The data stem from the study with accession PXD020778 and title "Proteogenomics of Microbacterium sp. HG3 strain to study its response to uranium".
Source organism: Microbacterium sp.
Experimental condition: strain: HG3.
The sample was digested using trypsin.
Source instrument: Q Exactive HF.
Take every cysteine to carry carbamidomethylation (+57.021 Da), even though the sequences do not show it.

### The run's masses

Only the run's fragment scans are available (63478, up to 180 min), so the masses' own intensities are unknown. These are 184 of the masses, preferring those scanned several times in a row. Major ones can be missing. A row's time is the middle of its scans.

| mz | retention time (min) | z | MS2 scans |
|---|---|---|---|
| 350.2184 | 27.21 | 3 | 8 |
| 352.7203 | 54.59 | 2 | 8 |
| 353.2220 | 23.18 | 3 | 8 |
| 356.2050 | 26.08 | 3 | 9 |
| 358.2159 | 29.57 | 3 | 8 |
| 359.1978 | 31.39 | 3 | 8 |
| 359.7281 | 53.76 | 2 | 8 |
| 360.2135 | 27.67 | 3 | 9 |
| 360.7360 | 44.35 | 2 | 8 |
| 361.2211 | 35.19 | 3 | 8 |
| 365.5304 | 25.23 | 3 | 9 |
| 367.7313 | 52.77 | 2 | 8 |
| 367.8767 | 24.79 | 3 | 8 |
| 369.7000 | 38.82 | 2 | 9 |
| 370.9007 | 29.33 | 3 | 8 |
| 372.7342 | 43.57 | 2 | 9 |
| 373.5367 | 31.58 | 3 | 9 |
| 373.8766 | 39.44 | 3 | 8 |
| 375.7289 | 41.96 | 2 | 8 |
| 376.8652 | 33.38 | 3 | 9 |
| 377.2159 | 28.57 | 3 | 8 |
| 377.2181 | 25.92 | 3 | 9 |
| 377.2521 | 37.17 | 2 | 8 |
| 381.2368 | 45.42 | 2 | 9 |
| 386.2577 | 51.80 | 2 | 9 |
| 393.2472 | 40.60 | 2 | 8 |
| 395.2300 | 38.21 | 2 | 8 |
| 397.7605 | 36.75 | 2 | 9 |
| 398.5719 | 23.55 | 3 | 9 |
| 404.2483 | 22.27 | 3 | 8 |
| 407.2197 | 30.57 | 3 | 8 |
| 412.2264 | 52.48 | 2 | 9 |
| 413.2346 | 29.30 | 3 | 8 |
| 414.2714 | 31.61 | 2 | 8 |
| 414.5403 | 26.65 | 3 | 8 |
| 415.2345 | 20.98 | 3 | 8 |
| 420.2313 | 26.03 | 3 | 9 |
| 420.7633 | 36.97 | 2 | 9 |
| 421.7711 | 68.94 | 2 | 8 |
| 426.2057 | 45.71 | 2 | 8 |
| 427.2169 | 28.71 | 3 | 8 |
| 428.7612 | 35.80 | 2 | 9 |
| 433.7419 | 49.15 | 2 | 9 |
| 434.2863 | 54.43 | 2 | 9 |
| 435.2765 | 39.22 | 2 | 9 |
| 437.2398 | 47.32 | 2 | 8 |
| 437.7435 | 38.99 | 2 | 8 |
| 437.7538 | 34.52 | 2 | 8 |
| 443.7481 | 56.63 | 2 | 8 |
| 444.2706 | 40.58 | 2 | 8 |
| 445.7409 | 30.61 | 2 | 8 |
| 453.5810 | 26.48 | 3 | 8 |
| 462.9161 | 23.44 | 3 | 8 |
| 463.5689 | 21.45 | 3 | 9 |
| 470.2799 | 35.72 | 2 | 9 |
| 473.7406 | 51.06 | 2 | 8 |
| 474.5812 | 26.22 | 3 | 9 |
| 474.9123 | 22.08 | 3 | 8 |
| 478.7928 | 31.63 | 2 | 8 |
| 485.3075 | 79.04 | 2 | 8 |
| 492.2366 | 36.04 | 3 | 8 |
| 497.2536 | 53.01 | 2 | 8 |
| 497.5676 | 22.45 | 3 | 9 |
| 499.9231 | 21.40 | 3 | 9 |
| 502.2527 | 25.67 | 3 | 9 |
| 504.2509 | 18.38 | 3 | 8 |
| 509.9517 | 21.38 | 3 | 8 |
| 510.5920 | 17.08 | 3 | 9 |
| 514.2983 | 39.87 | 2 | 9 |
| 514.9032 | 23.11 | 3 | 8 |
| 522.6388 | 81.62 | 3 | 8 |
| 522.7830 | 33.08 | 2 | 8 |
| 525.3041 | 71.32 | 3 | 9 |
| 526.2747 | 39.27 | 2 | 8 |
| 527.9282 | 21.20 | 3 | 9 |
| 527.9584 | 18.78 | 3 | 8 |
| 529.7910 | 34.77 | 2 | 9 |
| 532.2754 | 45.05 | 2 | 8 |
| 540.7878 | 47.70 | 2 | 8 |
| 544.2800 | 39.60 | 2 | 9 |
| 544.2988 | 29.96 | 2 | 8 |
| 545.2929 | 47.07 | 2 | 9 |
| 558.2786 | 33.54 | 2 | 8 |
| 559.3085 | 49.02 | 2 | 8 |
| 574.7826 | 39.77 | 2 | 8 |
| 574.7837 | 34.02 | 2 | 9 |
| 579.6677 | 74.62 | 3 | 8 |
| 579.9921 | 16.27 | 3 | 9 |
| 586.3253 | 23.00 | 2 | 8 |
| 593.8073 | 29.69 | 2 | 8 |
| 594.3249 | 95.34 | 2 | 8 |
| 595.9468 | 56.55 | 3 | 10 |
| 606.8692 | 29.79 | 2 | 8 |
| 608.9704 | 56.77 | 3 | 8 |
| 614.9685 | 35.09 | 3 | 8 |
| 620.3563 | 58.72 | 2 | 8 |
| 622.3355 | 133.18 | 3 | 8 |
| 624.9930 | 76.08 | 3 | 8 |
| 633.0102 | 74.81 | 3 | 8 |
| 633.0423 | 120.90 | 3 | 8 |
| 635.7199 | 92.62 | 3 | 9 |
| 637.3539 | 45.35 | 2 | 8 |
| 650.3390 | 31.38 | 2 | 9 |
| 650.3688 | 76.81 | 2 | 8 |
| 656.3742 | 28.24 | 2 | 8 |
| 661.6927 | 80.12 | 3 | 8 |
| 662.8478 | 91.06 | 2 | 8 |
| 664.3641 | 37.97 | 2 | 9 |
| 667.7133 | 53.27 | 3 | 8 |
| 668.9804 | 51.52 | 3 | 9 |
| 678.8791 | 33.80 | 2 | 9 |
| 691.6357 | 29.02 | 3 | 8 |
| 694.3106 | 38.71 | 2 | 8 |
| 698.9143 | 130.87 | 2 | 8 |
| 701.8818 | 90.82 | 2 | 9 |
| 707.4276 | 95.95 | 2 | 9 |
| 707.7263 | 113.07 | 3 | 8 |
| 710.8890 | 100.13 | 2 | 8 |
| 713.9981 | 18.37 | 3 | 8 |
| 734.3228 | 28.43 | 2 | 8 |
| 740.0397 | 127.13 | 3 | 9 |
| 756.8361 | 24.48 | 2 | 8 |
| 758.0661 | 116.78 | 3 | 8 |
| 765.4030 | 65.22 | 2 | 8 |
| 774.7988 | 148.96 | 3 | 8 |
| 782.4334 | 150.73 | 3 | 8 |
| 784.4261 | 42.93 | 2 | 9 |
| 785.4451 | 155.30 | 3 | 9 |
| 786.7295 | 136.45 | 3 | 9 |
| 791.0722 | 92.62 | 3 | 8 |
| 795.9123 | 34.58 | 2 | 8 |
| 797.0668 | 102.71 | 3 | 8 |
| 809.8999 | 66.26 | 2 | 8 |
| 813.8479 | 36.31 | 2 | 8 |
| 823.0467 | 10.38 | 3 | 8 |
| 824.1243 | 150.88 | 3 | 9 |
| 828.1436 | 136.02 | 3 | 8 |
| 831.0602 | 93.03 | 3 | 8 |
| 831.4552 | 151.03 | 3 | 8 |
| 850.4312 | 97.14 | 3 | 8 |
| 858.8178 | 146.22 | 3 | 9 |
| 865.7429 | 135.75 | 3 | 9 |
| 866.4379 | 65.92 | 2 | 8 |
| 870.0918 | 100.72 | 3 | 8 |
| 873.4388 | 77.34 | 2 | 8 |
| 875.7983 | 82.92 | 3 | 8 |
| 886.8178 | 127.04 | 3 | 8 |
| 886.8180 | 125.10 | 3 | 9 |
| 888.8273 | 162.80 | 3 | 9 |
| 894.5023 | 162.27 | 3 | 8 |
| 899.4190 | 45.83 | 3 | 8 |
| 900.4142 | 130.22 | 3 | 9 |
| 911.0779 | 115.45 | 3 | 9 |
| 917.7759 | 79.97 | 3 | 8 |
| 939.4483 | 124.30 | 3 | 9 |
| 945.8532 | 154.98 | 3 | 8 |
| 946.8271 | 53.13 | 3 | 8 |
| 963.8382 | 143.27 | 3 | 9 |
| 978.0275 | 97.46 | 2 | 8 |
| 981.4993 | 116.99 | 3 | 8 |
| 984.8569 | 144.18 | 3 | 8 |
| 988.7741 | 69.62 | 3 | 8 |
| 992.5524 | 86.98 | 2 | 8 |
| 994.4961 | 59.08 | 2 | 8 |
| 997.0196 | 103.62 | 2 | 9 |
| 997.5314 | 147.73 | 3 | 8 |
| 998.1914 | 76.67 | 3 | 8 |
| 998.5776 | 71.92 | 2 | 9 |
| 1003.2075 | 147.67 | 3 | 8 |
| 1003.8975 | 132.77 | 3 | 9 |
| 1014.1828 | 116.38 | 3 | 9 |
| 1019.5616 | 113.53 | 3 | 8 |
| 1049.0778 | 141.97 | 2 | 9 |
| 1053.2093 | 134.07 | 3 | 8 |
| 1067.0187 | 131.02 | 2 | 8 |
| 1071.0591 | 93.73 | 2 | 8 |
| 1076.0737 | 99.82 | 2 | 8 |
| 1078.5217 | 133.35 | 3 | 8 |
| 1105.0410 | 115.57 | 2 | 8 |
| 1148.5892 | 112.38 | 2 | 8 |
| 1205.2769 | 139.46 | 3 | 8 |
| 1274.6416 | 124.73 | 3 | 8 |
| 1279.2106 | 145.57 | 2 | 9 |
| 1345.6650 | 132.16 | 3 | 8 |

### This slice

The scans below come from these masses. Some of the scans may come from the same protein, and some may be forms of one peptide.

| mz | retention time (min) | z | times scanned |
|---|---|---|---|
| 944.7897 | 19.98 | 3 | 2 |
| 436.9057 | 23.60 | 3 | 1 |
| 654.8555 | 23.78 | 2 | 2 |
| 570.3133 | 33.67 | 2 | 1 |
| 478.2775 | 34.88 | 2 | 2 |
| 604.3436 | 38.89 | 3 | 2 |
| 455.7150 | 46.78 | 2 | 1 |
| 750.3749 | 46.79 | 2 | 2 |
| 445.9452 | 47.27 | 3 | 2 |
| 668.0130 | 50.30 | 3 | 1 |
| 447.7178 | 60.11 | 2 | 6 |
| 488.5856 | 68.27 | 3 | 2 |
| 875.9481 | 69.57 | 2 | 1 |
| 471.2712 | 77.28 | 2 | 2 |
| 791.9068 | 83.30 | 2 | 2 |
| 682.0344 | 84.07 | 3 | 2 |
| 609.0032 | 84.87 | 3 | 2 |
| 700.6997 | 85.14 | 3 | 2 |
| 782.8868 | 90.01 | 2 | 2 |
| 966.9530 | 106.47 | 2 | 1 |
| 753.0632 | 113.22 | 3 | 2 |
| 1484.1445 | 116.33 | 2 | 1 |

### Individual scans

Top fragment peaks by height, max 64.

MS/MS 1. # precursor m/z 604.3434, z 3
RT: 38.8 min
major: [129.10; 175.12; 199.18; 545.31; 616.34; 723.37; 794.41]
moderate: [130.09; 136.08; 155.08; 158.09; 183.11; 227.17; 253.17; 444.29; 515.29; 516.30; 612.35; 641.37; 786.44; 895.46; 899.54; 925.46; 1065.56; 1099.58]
Peptide call: LREIERDLGIAPTTAR
Confidence in the match: 90%
Identified fragments: 158.09 is y1-NH3 | 175.12 is y1 | 253.17 is b2-NH3 | 545.31 is y5 | 616.34 is y6 | 641.37 is b5 | 786.44 is y8 | 895.46 is b7-NH3 | 899.54 is y9 | 1065.56 is b9-NH3

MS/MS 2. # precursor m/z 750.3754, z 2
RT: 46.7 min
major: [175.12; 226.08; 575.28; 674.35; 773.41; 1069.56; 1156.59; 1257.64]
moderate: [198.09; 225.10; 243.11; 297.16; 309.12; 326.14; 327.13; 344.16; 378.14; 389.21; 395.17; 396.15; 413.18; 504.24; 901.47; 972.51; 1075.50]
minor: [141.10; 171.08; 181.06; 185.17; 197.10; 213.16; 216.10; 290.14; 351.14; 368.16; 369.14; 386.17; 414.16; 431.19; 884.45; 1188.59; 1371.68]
Peptide call: QNTSPAQVVADVDR
Confidence in the match: 99%
Identified fragments: 175.12 is y1 | 198.09 is int(NT-H2O) | 216.10 is int(NT) | 225.10 is b2-H2O | 226.08 is b2-NH3 | 243.11 is b2 | 290.14 is y2 | 297.16 is int(PAQ) | 326.14 is b3-H2O | 327.13 is b3-NH3 | 344.16 is b3 | 389.21 is y3 | 413.18 is b4-H2O | 414.16 is b4-NH3 | 431.19 is b4 | 504.24 is y4 | 575.28 is y5 | 674.35 is y6 | 773.41 is y7 | 884.45 is y8-NH3 | 901.47 is y8 | 972.51 is y9 | 1069.56 is y10 | 1156.59 is y11 | 1257.64 is y12 | 1371.68 is y13

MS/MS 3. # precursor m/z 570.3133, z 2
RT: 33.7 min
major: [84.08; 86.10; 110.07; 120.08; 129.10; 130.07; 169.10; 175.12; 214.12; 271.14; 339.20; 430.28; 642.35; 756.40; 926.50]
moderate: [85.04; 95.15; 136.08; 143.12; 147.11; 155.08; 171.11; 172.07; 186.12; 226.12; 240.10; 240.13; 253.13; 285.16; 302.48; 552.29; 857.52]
Peptide call: VNGINPDGVVR
Confidence in the match: 99%
Protein: Short-chain dehydrogenase (RSA3_08345, A0A147F878, Microbacterium testaceum)
Identified fragments: 86.10 is L/I immonium | 143.12 is int(GI-CO) | 171.11 is int(GI) | 172.07 is int(NG) | 175.12 is y1 | 186.12 is a2 | 214.12 is b2 | 253.13 is b3-H2O | 271.14 is b3 | 285.16 is int(NGI) | 430.28 is y4 | 642.35 is y6 | 756.40 is y7 | 926.50 is y9

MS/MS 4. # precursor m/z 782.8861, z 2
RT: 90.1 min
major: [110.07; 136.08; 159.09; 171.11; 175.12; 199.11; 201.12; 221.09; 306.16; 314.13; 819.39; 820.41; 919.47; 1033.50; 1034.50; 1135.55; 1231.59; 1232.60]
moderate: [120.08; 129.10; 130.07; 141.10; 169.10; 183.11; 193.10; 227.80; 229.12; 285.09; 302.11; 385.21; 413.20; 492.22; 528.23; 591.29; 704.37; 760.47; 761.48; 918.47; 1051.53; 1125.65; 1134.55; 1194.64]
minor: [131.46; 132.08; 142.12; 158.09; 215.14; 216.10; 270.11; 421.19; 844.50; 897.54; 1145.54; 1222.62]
Peptide call: YGLPTDVDIVADMR
Confidence in the match: 85%
Runners-up: YGLPTDVDLVADMR (10%)
Leucine and isoleucine cannot be told apart here.
Protein: RNase adapter RapZ (rapZ, A0AAD4A0E1, Microbacterium maritypicum)
Identified fragments under the best match: 136.08 is Y immonium | 158.09 is y1-NH3 | 175.12 is y1 | 193.10 is a2 | 221.09 is b2 | 306.16 is y2 | 314.13 is int(PTD) | 413.20 is int(PTDV) | 421.19 is y3 | 492.22 is y4 | 528.23 is int(PTDVD) | 591.29 is y5 | 704.37 is y6 | 918.47 is y8 | 1033.50 is y9 | 1134.55 is y10 | 1231.59 is y11

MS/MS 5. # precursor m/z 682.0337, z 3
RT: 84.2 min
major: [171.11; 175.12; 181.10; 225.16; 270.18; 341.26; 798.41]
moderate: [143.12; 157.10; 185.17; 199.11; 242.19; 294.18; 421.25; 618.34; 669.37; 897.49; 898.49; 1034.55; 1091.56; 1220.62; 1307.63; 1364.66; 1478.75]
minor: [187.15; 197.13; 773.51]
Peptide call: VGIVPTLGSEGHVETFFVR
Confidence in the match: 99%
Identified fragments: 143.12 is int(GI-CO) | 157.10 is b2 | 171.11 is int(GI) | 175.12 is y1 | 181.10 is int(PT-H2O) | 197.13 is int(VP) | 199.11 is int(PT) | 242.19 is a3 | 270.18 is b3 | 421.25 is y3 | 669.37 is y5 | 798.41 is y6 | 897.49 is y7 | 1034.55 is y8 | 1091.56 is y9 | 1220.62 is y10 | 1307.63 is y11 | 1364.66 is y12

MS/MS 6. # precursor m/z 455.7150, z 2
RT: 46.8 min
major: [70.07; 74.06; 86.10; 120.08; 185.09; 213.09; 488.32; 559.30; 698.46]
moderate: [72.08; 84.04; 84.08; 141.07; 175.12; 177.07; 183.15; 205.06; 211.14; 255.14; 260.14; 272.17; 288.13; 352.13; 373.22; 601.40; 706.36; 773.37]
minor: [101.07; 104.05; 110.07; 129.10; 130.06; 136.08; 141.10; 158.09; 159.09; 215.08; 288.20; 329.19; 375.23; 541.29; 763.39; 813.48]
Peptide call: M[+15.9949]GFWTPR
Confidence in the match: 99%
Identified fragments: 70.07 is P immonium | 74.06 is T immonium | 104.05 is M immonium | 120.08 is F immonium | 141.07 is b2-CH4SO | 158.09 is y1-NH3 | 159.09 is W immonium | 175.12 is y1 | 177.07 is a2 | 205.06 is b2 | 255.14 is y2-NH3 | 272.17 is y2 | 288.13 is b3-CH4SO | 352.13 is b3 | 373.22 is y3 | 541.29 is y4-H2O | 559.30 is y4 | 706.36 is y5 | 763.39 is y6

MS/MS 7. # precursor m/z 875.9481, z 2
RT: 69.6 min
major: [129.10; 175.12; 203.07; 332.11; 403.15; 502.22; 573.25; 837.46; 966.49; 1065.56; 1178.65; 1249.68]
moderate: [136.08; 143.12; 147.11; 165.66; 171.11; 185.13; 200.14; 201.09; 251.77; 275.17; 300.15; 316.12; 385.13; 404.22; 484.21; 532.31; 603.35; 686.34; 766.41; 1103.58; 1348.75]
Peptide call: SDEAVALVEAYAKEQK
Confidence in the match: 99%
Identified fragments: 129.10 is y1-H2O | 136.08 is Y immonium | 143.12 is int(AV-CO) | 147.11 is y1 | 171.11 is int(AV) | 185.13 is int(AL) | 200.14 is int(AK) | 201.09 is int(EA) | 203.07 is b2 | 275.17 is y2 | 316.12 is int(DEA) | 332.11 is b3 | 385.13 is b4-H2O | 403.15 is b4 | 404.22 is y3 | 484.21 is b5-H2O | 502.22 is b5 | 532.31 is y4 | 573.25 is b6 | 603.35 is y5 | 686.34 is b7 | 766.41 is y6 | 966.49 is y8 | 1065.56 is y9 | 1178.65 is y10 | 1249.68 is y11 | 1348.75 is y12

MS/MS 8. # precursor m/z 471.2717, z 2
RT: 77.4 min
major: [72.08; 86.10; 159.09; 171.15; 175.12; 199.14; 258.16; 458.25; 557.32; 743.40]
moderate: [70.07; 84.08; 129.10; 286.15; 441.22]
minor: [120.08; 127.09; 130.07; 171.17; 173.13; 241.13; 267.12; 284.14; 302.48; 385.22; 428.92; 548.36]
Peptide call: VVWVPWR
Confidence in the match: 98%
Protein: Short-chain dehydrogenase (RSA3_08345, A0A147F878, Microbacterium testaceum)
Identified fragments: 70.07 is P immonium | 72.08 is V immonium | 159.09 is W immonium | 171.15 is a2 | 175.12 is y1 | 199.14 is b2 | 258.16 is int(VW-CO) | 284.14 is int(PW) | 286.15 is int(VW) | 385.22 is b3 | 441.22 is y3-NH3 | 458.25 is y3 | 557.32 is y4 | 743.40 is y5

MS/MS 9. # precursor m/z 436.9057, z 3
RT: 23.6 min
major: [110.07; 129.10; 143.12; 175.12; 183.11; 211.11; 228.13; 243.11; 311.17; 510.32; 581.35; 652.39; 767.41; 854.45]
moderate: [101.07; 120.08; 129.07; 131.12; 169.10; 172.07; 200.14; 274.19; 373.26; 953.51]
Peptide call: LNGAVSDAAHVVR
Confidence in the match: 99%
Identified fragments: 101.07 is int(GA-CO) | 110.07 is H immonium | 129.07 is int(GA) | 172.07 is int(NG) | 175.12 is y1 | 200.14 is a2 | 211.11 is b2-NH3 | 228.13 is b2 | 243.11 is int(NGA) | 274.19 is y2 | 373.26 is y3 | 510.32 is y4 | 581.35 is y5 | 652.39 is y6 | 767.41 is y7 | 854.45 is y8 | 953.51 is y9

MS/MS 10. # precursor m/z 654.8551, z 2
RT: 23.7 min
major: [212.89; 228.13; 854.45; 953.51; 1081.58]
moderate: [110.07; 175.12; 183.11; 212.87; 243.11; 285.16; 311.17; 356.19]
The same neutral mass as scan 9, in a different charge state and at about the same time. Recurring here: that scan's b2, y1, y8 and y9.
Peptide call: LNGAVSDAAHVVR
Confidence in the match: 90%
Identified fragments: 110.07 is H immonium | 175.12 is y1 | 228.13 is b2 | 243.11 is int(NGA) | 285.16 is b3 | 356.19 is b4 | 854.45 is y8 | 953.51 is y9 | 1081.58 is y11

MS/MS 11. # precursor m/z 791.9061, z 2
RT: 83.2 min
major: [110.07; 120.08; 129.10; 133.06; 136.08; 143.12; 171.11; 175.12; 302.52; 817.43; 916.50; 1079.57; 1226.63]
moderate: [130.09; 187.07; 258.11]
Peptide call: VAGEFYVNAINVMR
Confidence in the match: 90%
Protein: Short-chain dehydrogenase (RSA3_08345, A0A147F878, Microbacterium testaceum)
Identified fragments: 120.08 is F immonium | 136.08 is Y immonium | 143.12 is a2 | 171.11 is b2 | 175.12 is y1 | 187.07 is int(GE) | 258.11 is int(AGE) | 817.43 is y7 | 916.50 is y8 | 1079.57 is y9 | 1226.63 is y10

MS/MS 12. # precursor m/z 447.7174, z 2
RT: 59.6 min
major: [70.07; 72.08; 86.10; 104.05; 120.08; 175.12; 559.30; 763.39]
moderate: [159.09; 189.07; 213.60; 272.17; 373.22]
Against scan 6, this peptide measures about 16.00 Da lighter. Shared peaks include scan 6's y1, y2, y3, y4 and y6. Moved by the same mass: that scan's b2 to 189.07.
Peptide call: MGFWTPR
Confidence in the match: 99%
Identified fragments: 70.07 is P immonium | 104.05 is M immonium | 120.08 is F immonium | 159.09 is W immonium | 175.12 is y1 | 189.07 is b2 | 272.17 is y2 | 373.22 is y3 | 559.30 is y4 | 763.39 is y6

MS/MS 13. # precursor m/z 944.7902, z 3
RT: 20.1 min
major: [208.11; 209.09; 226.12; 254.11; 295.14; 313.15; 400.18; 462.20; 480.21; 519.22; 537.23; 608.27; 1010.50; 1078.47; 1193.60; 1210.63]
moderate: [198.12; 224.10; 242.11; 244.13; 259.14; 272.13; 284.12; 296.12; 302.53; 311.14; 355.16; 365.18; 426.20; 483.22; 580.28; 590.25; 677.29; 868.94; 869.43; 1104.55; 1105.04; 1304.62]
Peptide call: QPSPSGASTPADAAPASEPASAGSPRPQSR
Confidence in the match: 60%
Identified fragments: 198.12 is a2 | 208.11 is b2-H2O | 209.09 is b2-NH3 | 224.10 is int(PSG-H2O) | 226.12 is b2 | 242.11 is int(PSG) | 254.11 is int(SPS-H2O) | 272.13 is int(SPS) | 284.12 is int(PAD) | 295.14 is b3-H2O | 296.12 is b3-NH3 | 313.15 is b3 | 355.16 is int(PADA) | 400.18 is int(PSGAS) | 426.20 is int(PSPSG) | 480.21 is b5-NH3 | 537.23 is b6-NH3 | 608.27 is b7-NH3 | 868.94 is y18²⁺ | 1010.50 is y21²⁺ | 1078.47 is b12-H2O | 1104.55 is y23²⁺ | 1105.04 is y23²⁺ 13C | 1193.60 is y12-NH3 | 1210.63 is y12

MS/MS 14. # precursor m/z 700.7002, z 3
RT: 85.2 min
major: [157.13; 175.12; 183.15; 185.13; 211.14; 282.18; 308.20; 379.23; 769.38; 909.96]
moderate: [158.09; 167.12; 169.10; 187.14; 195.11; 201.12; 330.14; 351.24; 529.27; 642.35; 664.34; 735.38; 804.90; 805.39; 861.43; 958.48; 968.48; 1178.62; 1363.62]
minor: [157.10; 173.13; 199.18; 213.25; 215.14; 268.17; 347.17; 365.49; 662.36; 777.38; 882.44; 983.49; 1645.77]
Peptide call: ALPPLAPGEDRTFAGFLGDR
Confidence in the match: 99%
Identified fragments: 157.13 is a2 | 158.09 is y1-NH3 | 167.12 is b2-H2O | 169.10 is int(AP) | 175.12 is y1 | 183.15 is int(LP-CO) | 185.13 is b2 | 195.11 is int(PP) | 211.14 is int(LP) | 282.18 is b3 | 308.20 is int(LPP) | 330.14 is y3-NH3 | 347.17 is y3 | 351.24 is a4 | 379.23 is b4 | 664.34 is y6 | 735.38 is y7 | 804.90 is y15²⁺ | 805.39 is y15²⁺ 13C | 861.43 is y16²⁺ | 882.44 is y8 | 909.96 is y17²⁺ | 958.48 is y18²⁺ | 983.49 is y9

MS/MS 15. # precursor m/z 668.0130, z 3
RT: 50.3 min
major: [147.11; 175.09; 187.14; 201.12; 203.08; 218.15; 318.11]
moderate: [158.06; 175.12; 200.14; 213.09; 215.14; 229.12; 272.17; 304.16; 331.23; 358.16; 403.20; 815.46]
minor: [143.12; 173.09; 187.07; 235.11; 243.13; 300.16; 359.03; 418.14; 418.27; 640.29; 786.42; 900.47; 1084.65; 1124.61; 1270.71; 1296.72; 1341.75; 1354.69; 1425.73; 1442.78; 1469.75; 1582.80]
Peptide call: MADLETAGELRPTQASLAK
Confidence in the match: 99%
Protein: Acyl-CoA dehydrogenase family protein (PWF71_04745, A0AAJ5VCZ0, Microbacterium maritypicum)
Identified fragments: 147.11 is y1 | 173.09 is int(TA) | 175.09 is a2 | 187.07 is int(AD) | 200.14 is y2-H2O | 201.12 is y2-NH3 | 203.08 is b2 | 215.14 is int(LE-CO) | 218.15 is y2 | 229.12 is int(DL) | 243.13 is int(LE) | 300.16 is int(ADL) | 318.11 is b3 | 331.23 is y3 | 358.16 is int(DLE) | 418.27 is y4 | 786.42 is y15²⁺ | 815.46 is y8 | 900.47 is y17²⁺ | 1084.65 is y10 | 1270.71 is y12 | 1341.75 is y13 | 1442.78 is y14

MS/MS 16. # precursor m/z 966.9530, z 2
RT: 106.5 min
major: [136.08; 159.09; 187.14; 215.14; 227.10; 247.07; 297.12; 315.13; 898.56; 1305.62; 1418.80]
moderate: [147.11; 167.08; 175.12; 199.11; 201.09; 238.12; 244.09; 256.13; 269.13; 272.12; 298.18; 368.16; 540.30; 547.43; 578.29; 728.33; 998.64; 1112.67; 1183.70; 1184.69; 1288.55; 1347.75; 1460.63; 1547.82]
Peptide call: not identified

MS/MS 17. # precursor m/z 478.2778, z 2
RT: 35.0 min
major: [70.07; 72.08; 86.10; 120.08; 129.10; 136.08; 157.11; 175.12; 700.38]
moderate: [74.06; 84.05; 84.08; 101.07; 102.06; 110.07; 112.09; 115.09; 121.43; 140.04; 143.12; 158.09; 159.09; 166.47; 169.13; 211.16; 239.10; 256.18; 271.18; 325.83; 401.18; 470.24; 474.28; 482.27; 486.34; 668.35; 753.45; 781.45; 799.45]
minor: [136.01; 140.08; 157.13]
Peptide call: RVPEWLR
Confidence in the match: 99%
Identified fragments: 70.07 is P immonium | 72.08 is V immonium | 84.05 is E-H2O immonium | 86.10 is L/I immonium | 102.06 is E immonium | 112.09 is R-NH3 immonium | 157.11 is y1-H2O | 158.09 is y1-NH3 | 159.09 is W immonium | 175.12 is y1 | 256.18 is b2 | 271.18 is y2-NH3 | 474.28 is y3 | 482.27 is b4 | 668.35 is b5 | 700.38 is y5 | 781.45 is b6 | 799.45 is y6

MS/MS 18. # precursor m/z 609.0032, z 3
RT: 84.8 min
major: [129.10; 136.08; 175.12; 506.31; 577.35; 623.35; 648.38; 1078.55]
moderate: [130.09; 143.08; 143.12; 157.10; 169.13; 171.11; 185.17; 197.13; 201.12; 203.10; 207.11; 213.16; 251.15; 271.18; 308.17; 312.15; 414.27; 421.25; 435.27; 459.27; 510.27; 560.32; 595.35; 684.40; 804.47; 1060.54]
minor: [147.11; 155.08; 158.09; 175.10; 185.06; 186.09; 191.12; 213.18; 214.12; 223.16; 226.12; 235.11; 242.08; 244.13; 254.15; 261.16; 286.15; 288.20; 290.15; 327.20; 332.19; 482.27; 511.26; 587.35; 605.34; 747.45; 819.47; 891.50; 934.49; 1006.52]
Peptide call: TTGLHIPVDSGVAAAFLR
Confidence in the match: 99%
Protein: Short-chain dehydrogenase (RSA3_08345, A0A147F878, Microbacterium testaceum)
Identified fragments: 129.10 is int(GV-CO) | 143.08 is int(AA) | 143.12 is int(GL-CO) | 157.10 is int(GV) | 158.09 is y1-NH3 | 169.13 is int(PV-CO) | 171.11 is int(GL) | 175.12 is y1 | 197.13 is int(PV) | 203.10 is b2 | 214.12 is int(AAA) | 223.16 is int(LH-CO) | 226.12 is int(SGV-H2O) | 244.13 is int(SGV) | 251.15 is int(LH) | 271.18 is y2-NH3 | 288.20 is y2 | 290.15 is int(AAF) | 308.17 is int(GLH) | 312.15 is int(PVD) | 421.25 is int(GLHI) | 435.27 is y3 | 482.27 is a5 | 506.31 is y4 | 510.27 is b5 | 511.26 is b10²⁺ | 560.32 is y5-NH3 | 577.35 is y5 | 595.35 is a6 | 605.34 is b6-H2O | 623.35 is b6 | 648.38 is y6 | 747.45 is y7 | 804.47 is y8 | 819.47 is b8 | 891.50 is y9 | 934.49 is b9 | 1006.52 is y10 | 1060.54 is b11-H2O | 1078.55 is b11

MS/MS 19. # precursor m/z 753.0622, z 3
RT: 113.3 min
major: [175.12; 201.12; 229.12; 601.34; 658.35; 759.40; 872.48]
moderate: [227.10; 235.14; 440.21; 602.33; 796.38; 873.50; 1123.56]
Peptide call: EVVPENVADAVYVLTGPELSR
Confidence in the match: 90%
Protein: Short-chain dehydrogenase (RSA3_08345, A0A147F878, Microbacterium testaceum)
Identified fragments: 175.12 is y1 | 201.12 is a2 | 227.10 is int(PE) | 229.12 is b2 | 440.21 is int(VPEN) | 601.34 is y5 | 658.35 is y6 | 759.40 is y7 | 872.48 is y8 | 1123.56 is b11

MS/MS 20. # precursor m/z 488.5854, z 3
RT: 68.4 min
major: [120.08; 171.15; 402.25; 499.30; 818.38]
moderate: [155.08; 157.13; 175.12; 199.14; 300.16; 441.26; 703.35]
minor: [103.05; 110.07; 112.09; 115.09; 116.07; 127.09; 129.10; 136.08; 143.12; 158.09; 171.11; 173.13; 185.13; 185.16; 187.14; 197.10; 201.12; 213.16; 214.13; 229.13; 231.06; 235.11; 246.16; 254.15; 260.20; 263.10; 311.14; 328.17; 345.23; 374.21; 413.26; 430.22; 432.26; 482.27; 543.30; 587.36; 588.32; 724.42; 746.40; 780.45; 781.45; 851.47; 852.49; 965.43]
Peptide call: GRNLFDDFPGVAR
Confidence in the match: 99%
Protein: RNase adapter RapZ (rapZ, A0AAD4A0E1, Microbacterium maritypicum)
Identified fragments: 112.09 is R-NH3 immonium | 120.08 is F immonium | 127.09 is int(PG-CO) | 143.12 is int(VA-CO) | 155.08 is int(PG) | 158.09 is y1-NH3 | 171.11 is int(VA) | 175.12 is y1 | 197.10 is b2-NH3 | 214.13 is b2 | 229.13 is y2-NH3 | 231.06 is int(DD) | 235.11 is int(FD-CO) | 246.16 is y2 | 254.15 is int(PGV) | 263.10 is int(FD) | 311.14 is b3-NH3 | 328.17 is b3 | 345.23 is y3 | 402.25 is y4 | 413.26 is a4 | 441.26 is b4 | 482.27 is y5-NH3 | 499.30 is y5 | 588.32 is b5 | 703.35 is b6 | 818.38 is b7

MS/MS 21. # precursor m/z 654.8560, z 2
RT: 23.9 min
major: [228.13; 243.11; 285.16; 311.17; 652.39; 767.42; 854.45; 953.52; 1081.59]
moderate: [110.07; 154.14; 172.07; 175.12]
The same precursor as scan 10 and at about the same time. The peaks in common include scan 10's b2, b3, y1, y8, y9 and y11.
Peptide call: LNGAVSDAAHVVR
Confidence in the match: 99%
Identified fragments: 110.07 is H immonium | 172.07 is int(NG) | 175.12 is y1 | 228.13 is b2 | 243.11 is int(NGA) | 285.16 is b3 | 652.39 is y6 | 767.42 is y7 | 854.45 is y8 | 953.52 is y9 | 1081.59 is y11

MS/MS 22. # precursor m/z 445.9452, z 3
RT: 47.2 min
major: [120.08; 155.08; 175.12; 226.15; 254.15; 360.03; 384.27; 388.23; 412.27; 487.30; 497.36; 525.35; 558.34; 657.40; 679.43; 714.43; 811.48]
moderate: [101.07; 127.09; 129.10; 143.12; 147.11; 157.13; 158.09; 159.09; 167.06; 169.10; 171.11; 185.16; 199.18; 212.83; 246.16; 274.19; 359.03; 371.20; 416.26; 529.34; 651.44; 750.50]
Peptide call: RLAAIPGVAVNVR
Confidence in the match: 99%
Protein: RNase adapter RapZ (rapZ, A0AAD4A0E1, Microbacterium maritypicum)
Identified fragments: 127.09 is b2-NH3²⁺ | 143.12 is int(VA-CO) | 155.08 is int(PG) | 158.09 is y1-NH3 | 171.11 is int(VA) | 175.12 is y1 | 254.15 is int(PGV) | 274.19 is y2 | 371.20 is y3-NH3 | 384.27 is a4 | 388.23 is y3 | 412.27 is b4 | 416.26 is b9-H2O²⁺ | 487.30 is y4 | 497.36 is a5 | 525.35 is b5 | 558.34 is y5 | 651.44 is a7 | 657.40 is y6 | 679.43 is b7 | 714.43 is y7 | 811.48 is y8

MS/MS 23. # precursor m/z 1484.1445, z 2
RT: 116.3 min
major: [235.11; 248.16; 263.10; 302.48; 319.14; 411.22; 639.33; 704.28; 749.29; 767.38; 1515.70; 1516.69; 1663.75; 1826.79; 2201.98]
Peptide call: DFGNFANPDYYFGYDN[+0.9840]AEVQDLYTK
Confidence in the match: 85%
Identified fragments: 235.11 is a2 | 248.16 is y2 | 263.10 is b2 | 319.14 is int(FGN) | 411.22 is y3 | 639.33 is y5 | 749.29 is b7-NH3 | 767.38 is y6 | 1516.69 is y13 | 1663.75 is y14 | 1826.79 is y15 | 2201.98 is y18

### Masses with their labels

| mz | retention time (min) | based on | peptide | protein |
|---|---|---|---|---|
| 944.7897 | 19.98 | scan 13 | QPSPSGASTPADAAPASEPASAGSPRPQSR (uncertain) | - |
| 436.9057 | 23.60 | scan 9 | LNGAVSDAAHVVR | - |
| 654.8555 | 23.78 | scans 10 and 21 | LNGAVSDAAHVVR | - |
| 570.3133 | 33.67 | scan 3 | VNGINPDGVVR | Short-chain dehydrogenase (A0A147F878) |
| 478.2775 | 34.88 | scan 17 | RVPEWLR | - |
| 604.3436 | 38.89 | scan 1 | LREIERDLGIAPTTAR | - |
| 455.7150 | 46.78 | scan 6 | M[+15.9949]GFWTPR | - |
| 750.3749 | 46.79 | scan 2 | QNTSPAQVVADVDR | - |
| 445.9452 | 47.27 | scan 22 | RLAAIPGVAVNVR | rapZ |
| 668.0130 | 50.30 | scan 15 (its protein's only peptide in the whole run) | MADLETAGELRPTQASLAK | Acyl-CoA dehydrogenase family protein (A0AAJ5VCZ0) (rests on one peptide) |
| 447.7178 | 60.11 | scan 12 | MGFWTPR | - |
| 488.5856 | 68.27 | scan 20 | GRNLFDDFPGVAR | rapZ |
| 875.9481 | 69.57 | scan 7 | SDEAVALVEAYAKEQK | - |
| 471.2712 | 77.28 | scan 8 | VVWVPWR | Short-chain dehydrogenase (A0A147F878) |
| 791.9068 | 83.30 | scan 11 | VAGEFYVNAINVMR | Short-chain dehydrogenase (A0A147F878) |
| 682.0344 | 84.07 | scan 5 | VGIVPTLGSEGHVETFFVR | - |
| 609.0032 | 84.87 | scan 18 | TTGLHIPVDSGVAAAFLR | Short-chain dehydrogenase (A0A147F878) |
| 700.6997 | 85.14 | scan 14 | ALPPLAPGEDRTFAGFLGDR | - |
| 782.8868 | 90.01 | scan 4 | YGLPTDVDIVADMR | rapZ |
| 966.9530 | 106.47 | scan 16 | no label | - |
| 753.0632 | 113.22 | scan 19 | EVVPENVADAVYVLTGPELSR | Short-chain dehydrogenase (A0A147F878) |
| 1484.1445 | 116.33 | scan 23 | DFGNFANPDYYFGYDN[+0.9840]AEVQDLYTK | - |

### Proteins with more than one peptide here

- Scans 3, 8, 11, 18 and 19: 5 peptides of Short-chain dehydrogenase (RSA3_08345, A0A147F878, Microbacterium testaceum). These scans cover residues 149-155, 366-379, 593-603 and 640-678 of its 678 residues.
- Scans 4, 20 and 22: 3 peptides of RNase adapter RapZ (rapZ, A0AAD4A0E1, Microbacterium maritypicum). These scans cover residues 68-80, 178-191 and 271-283 of its 290 residues.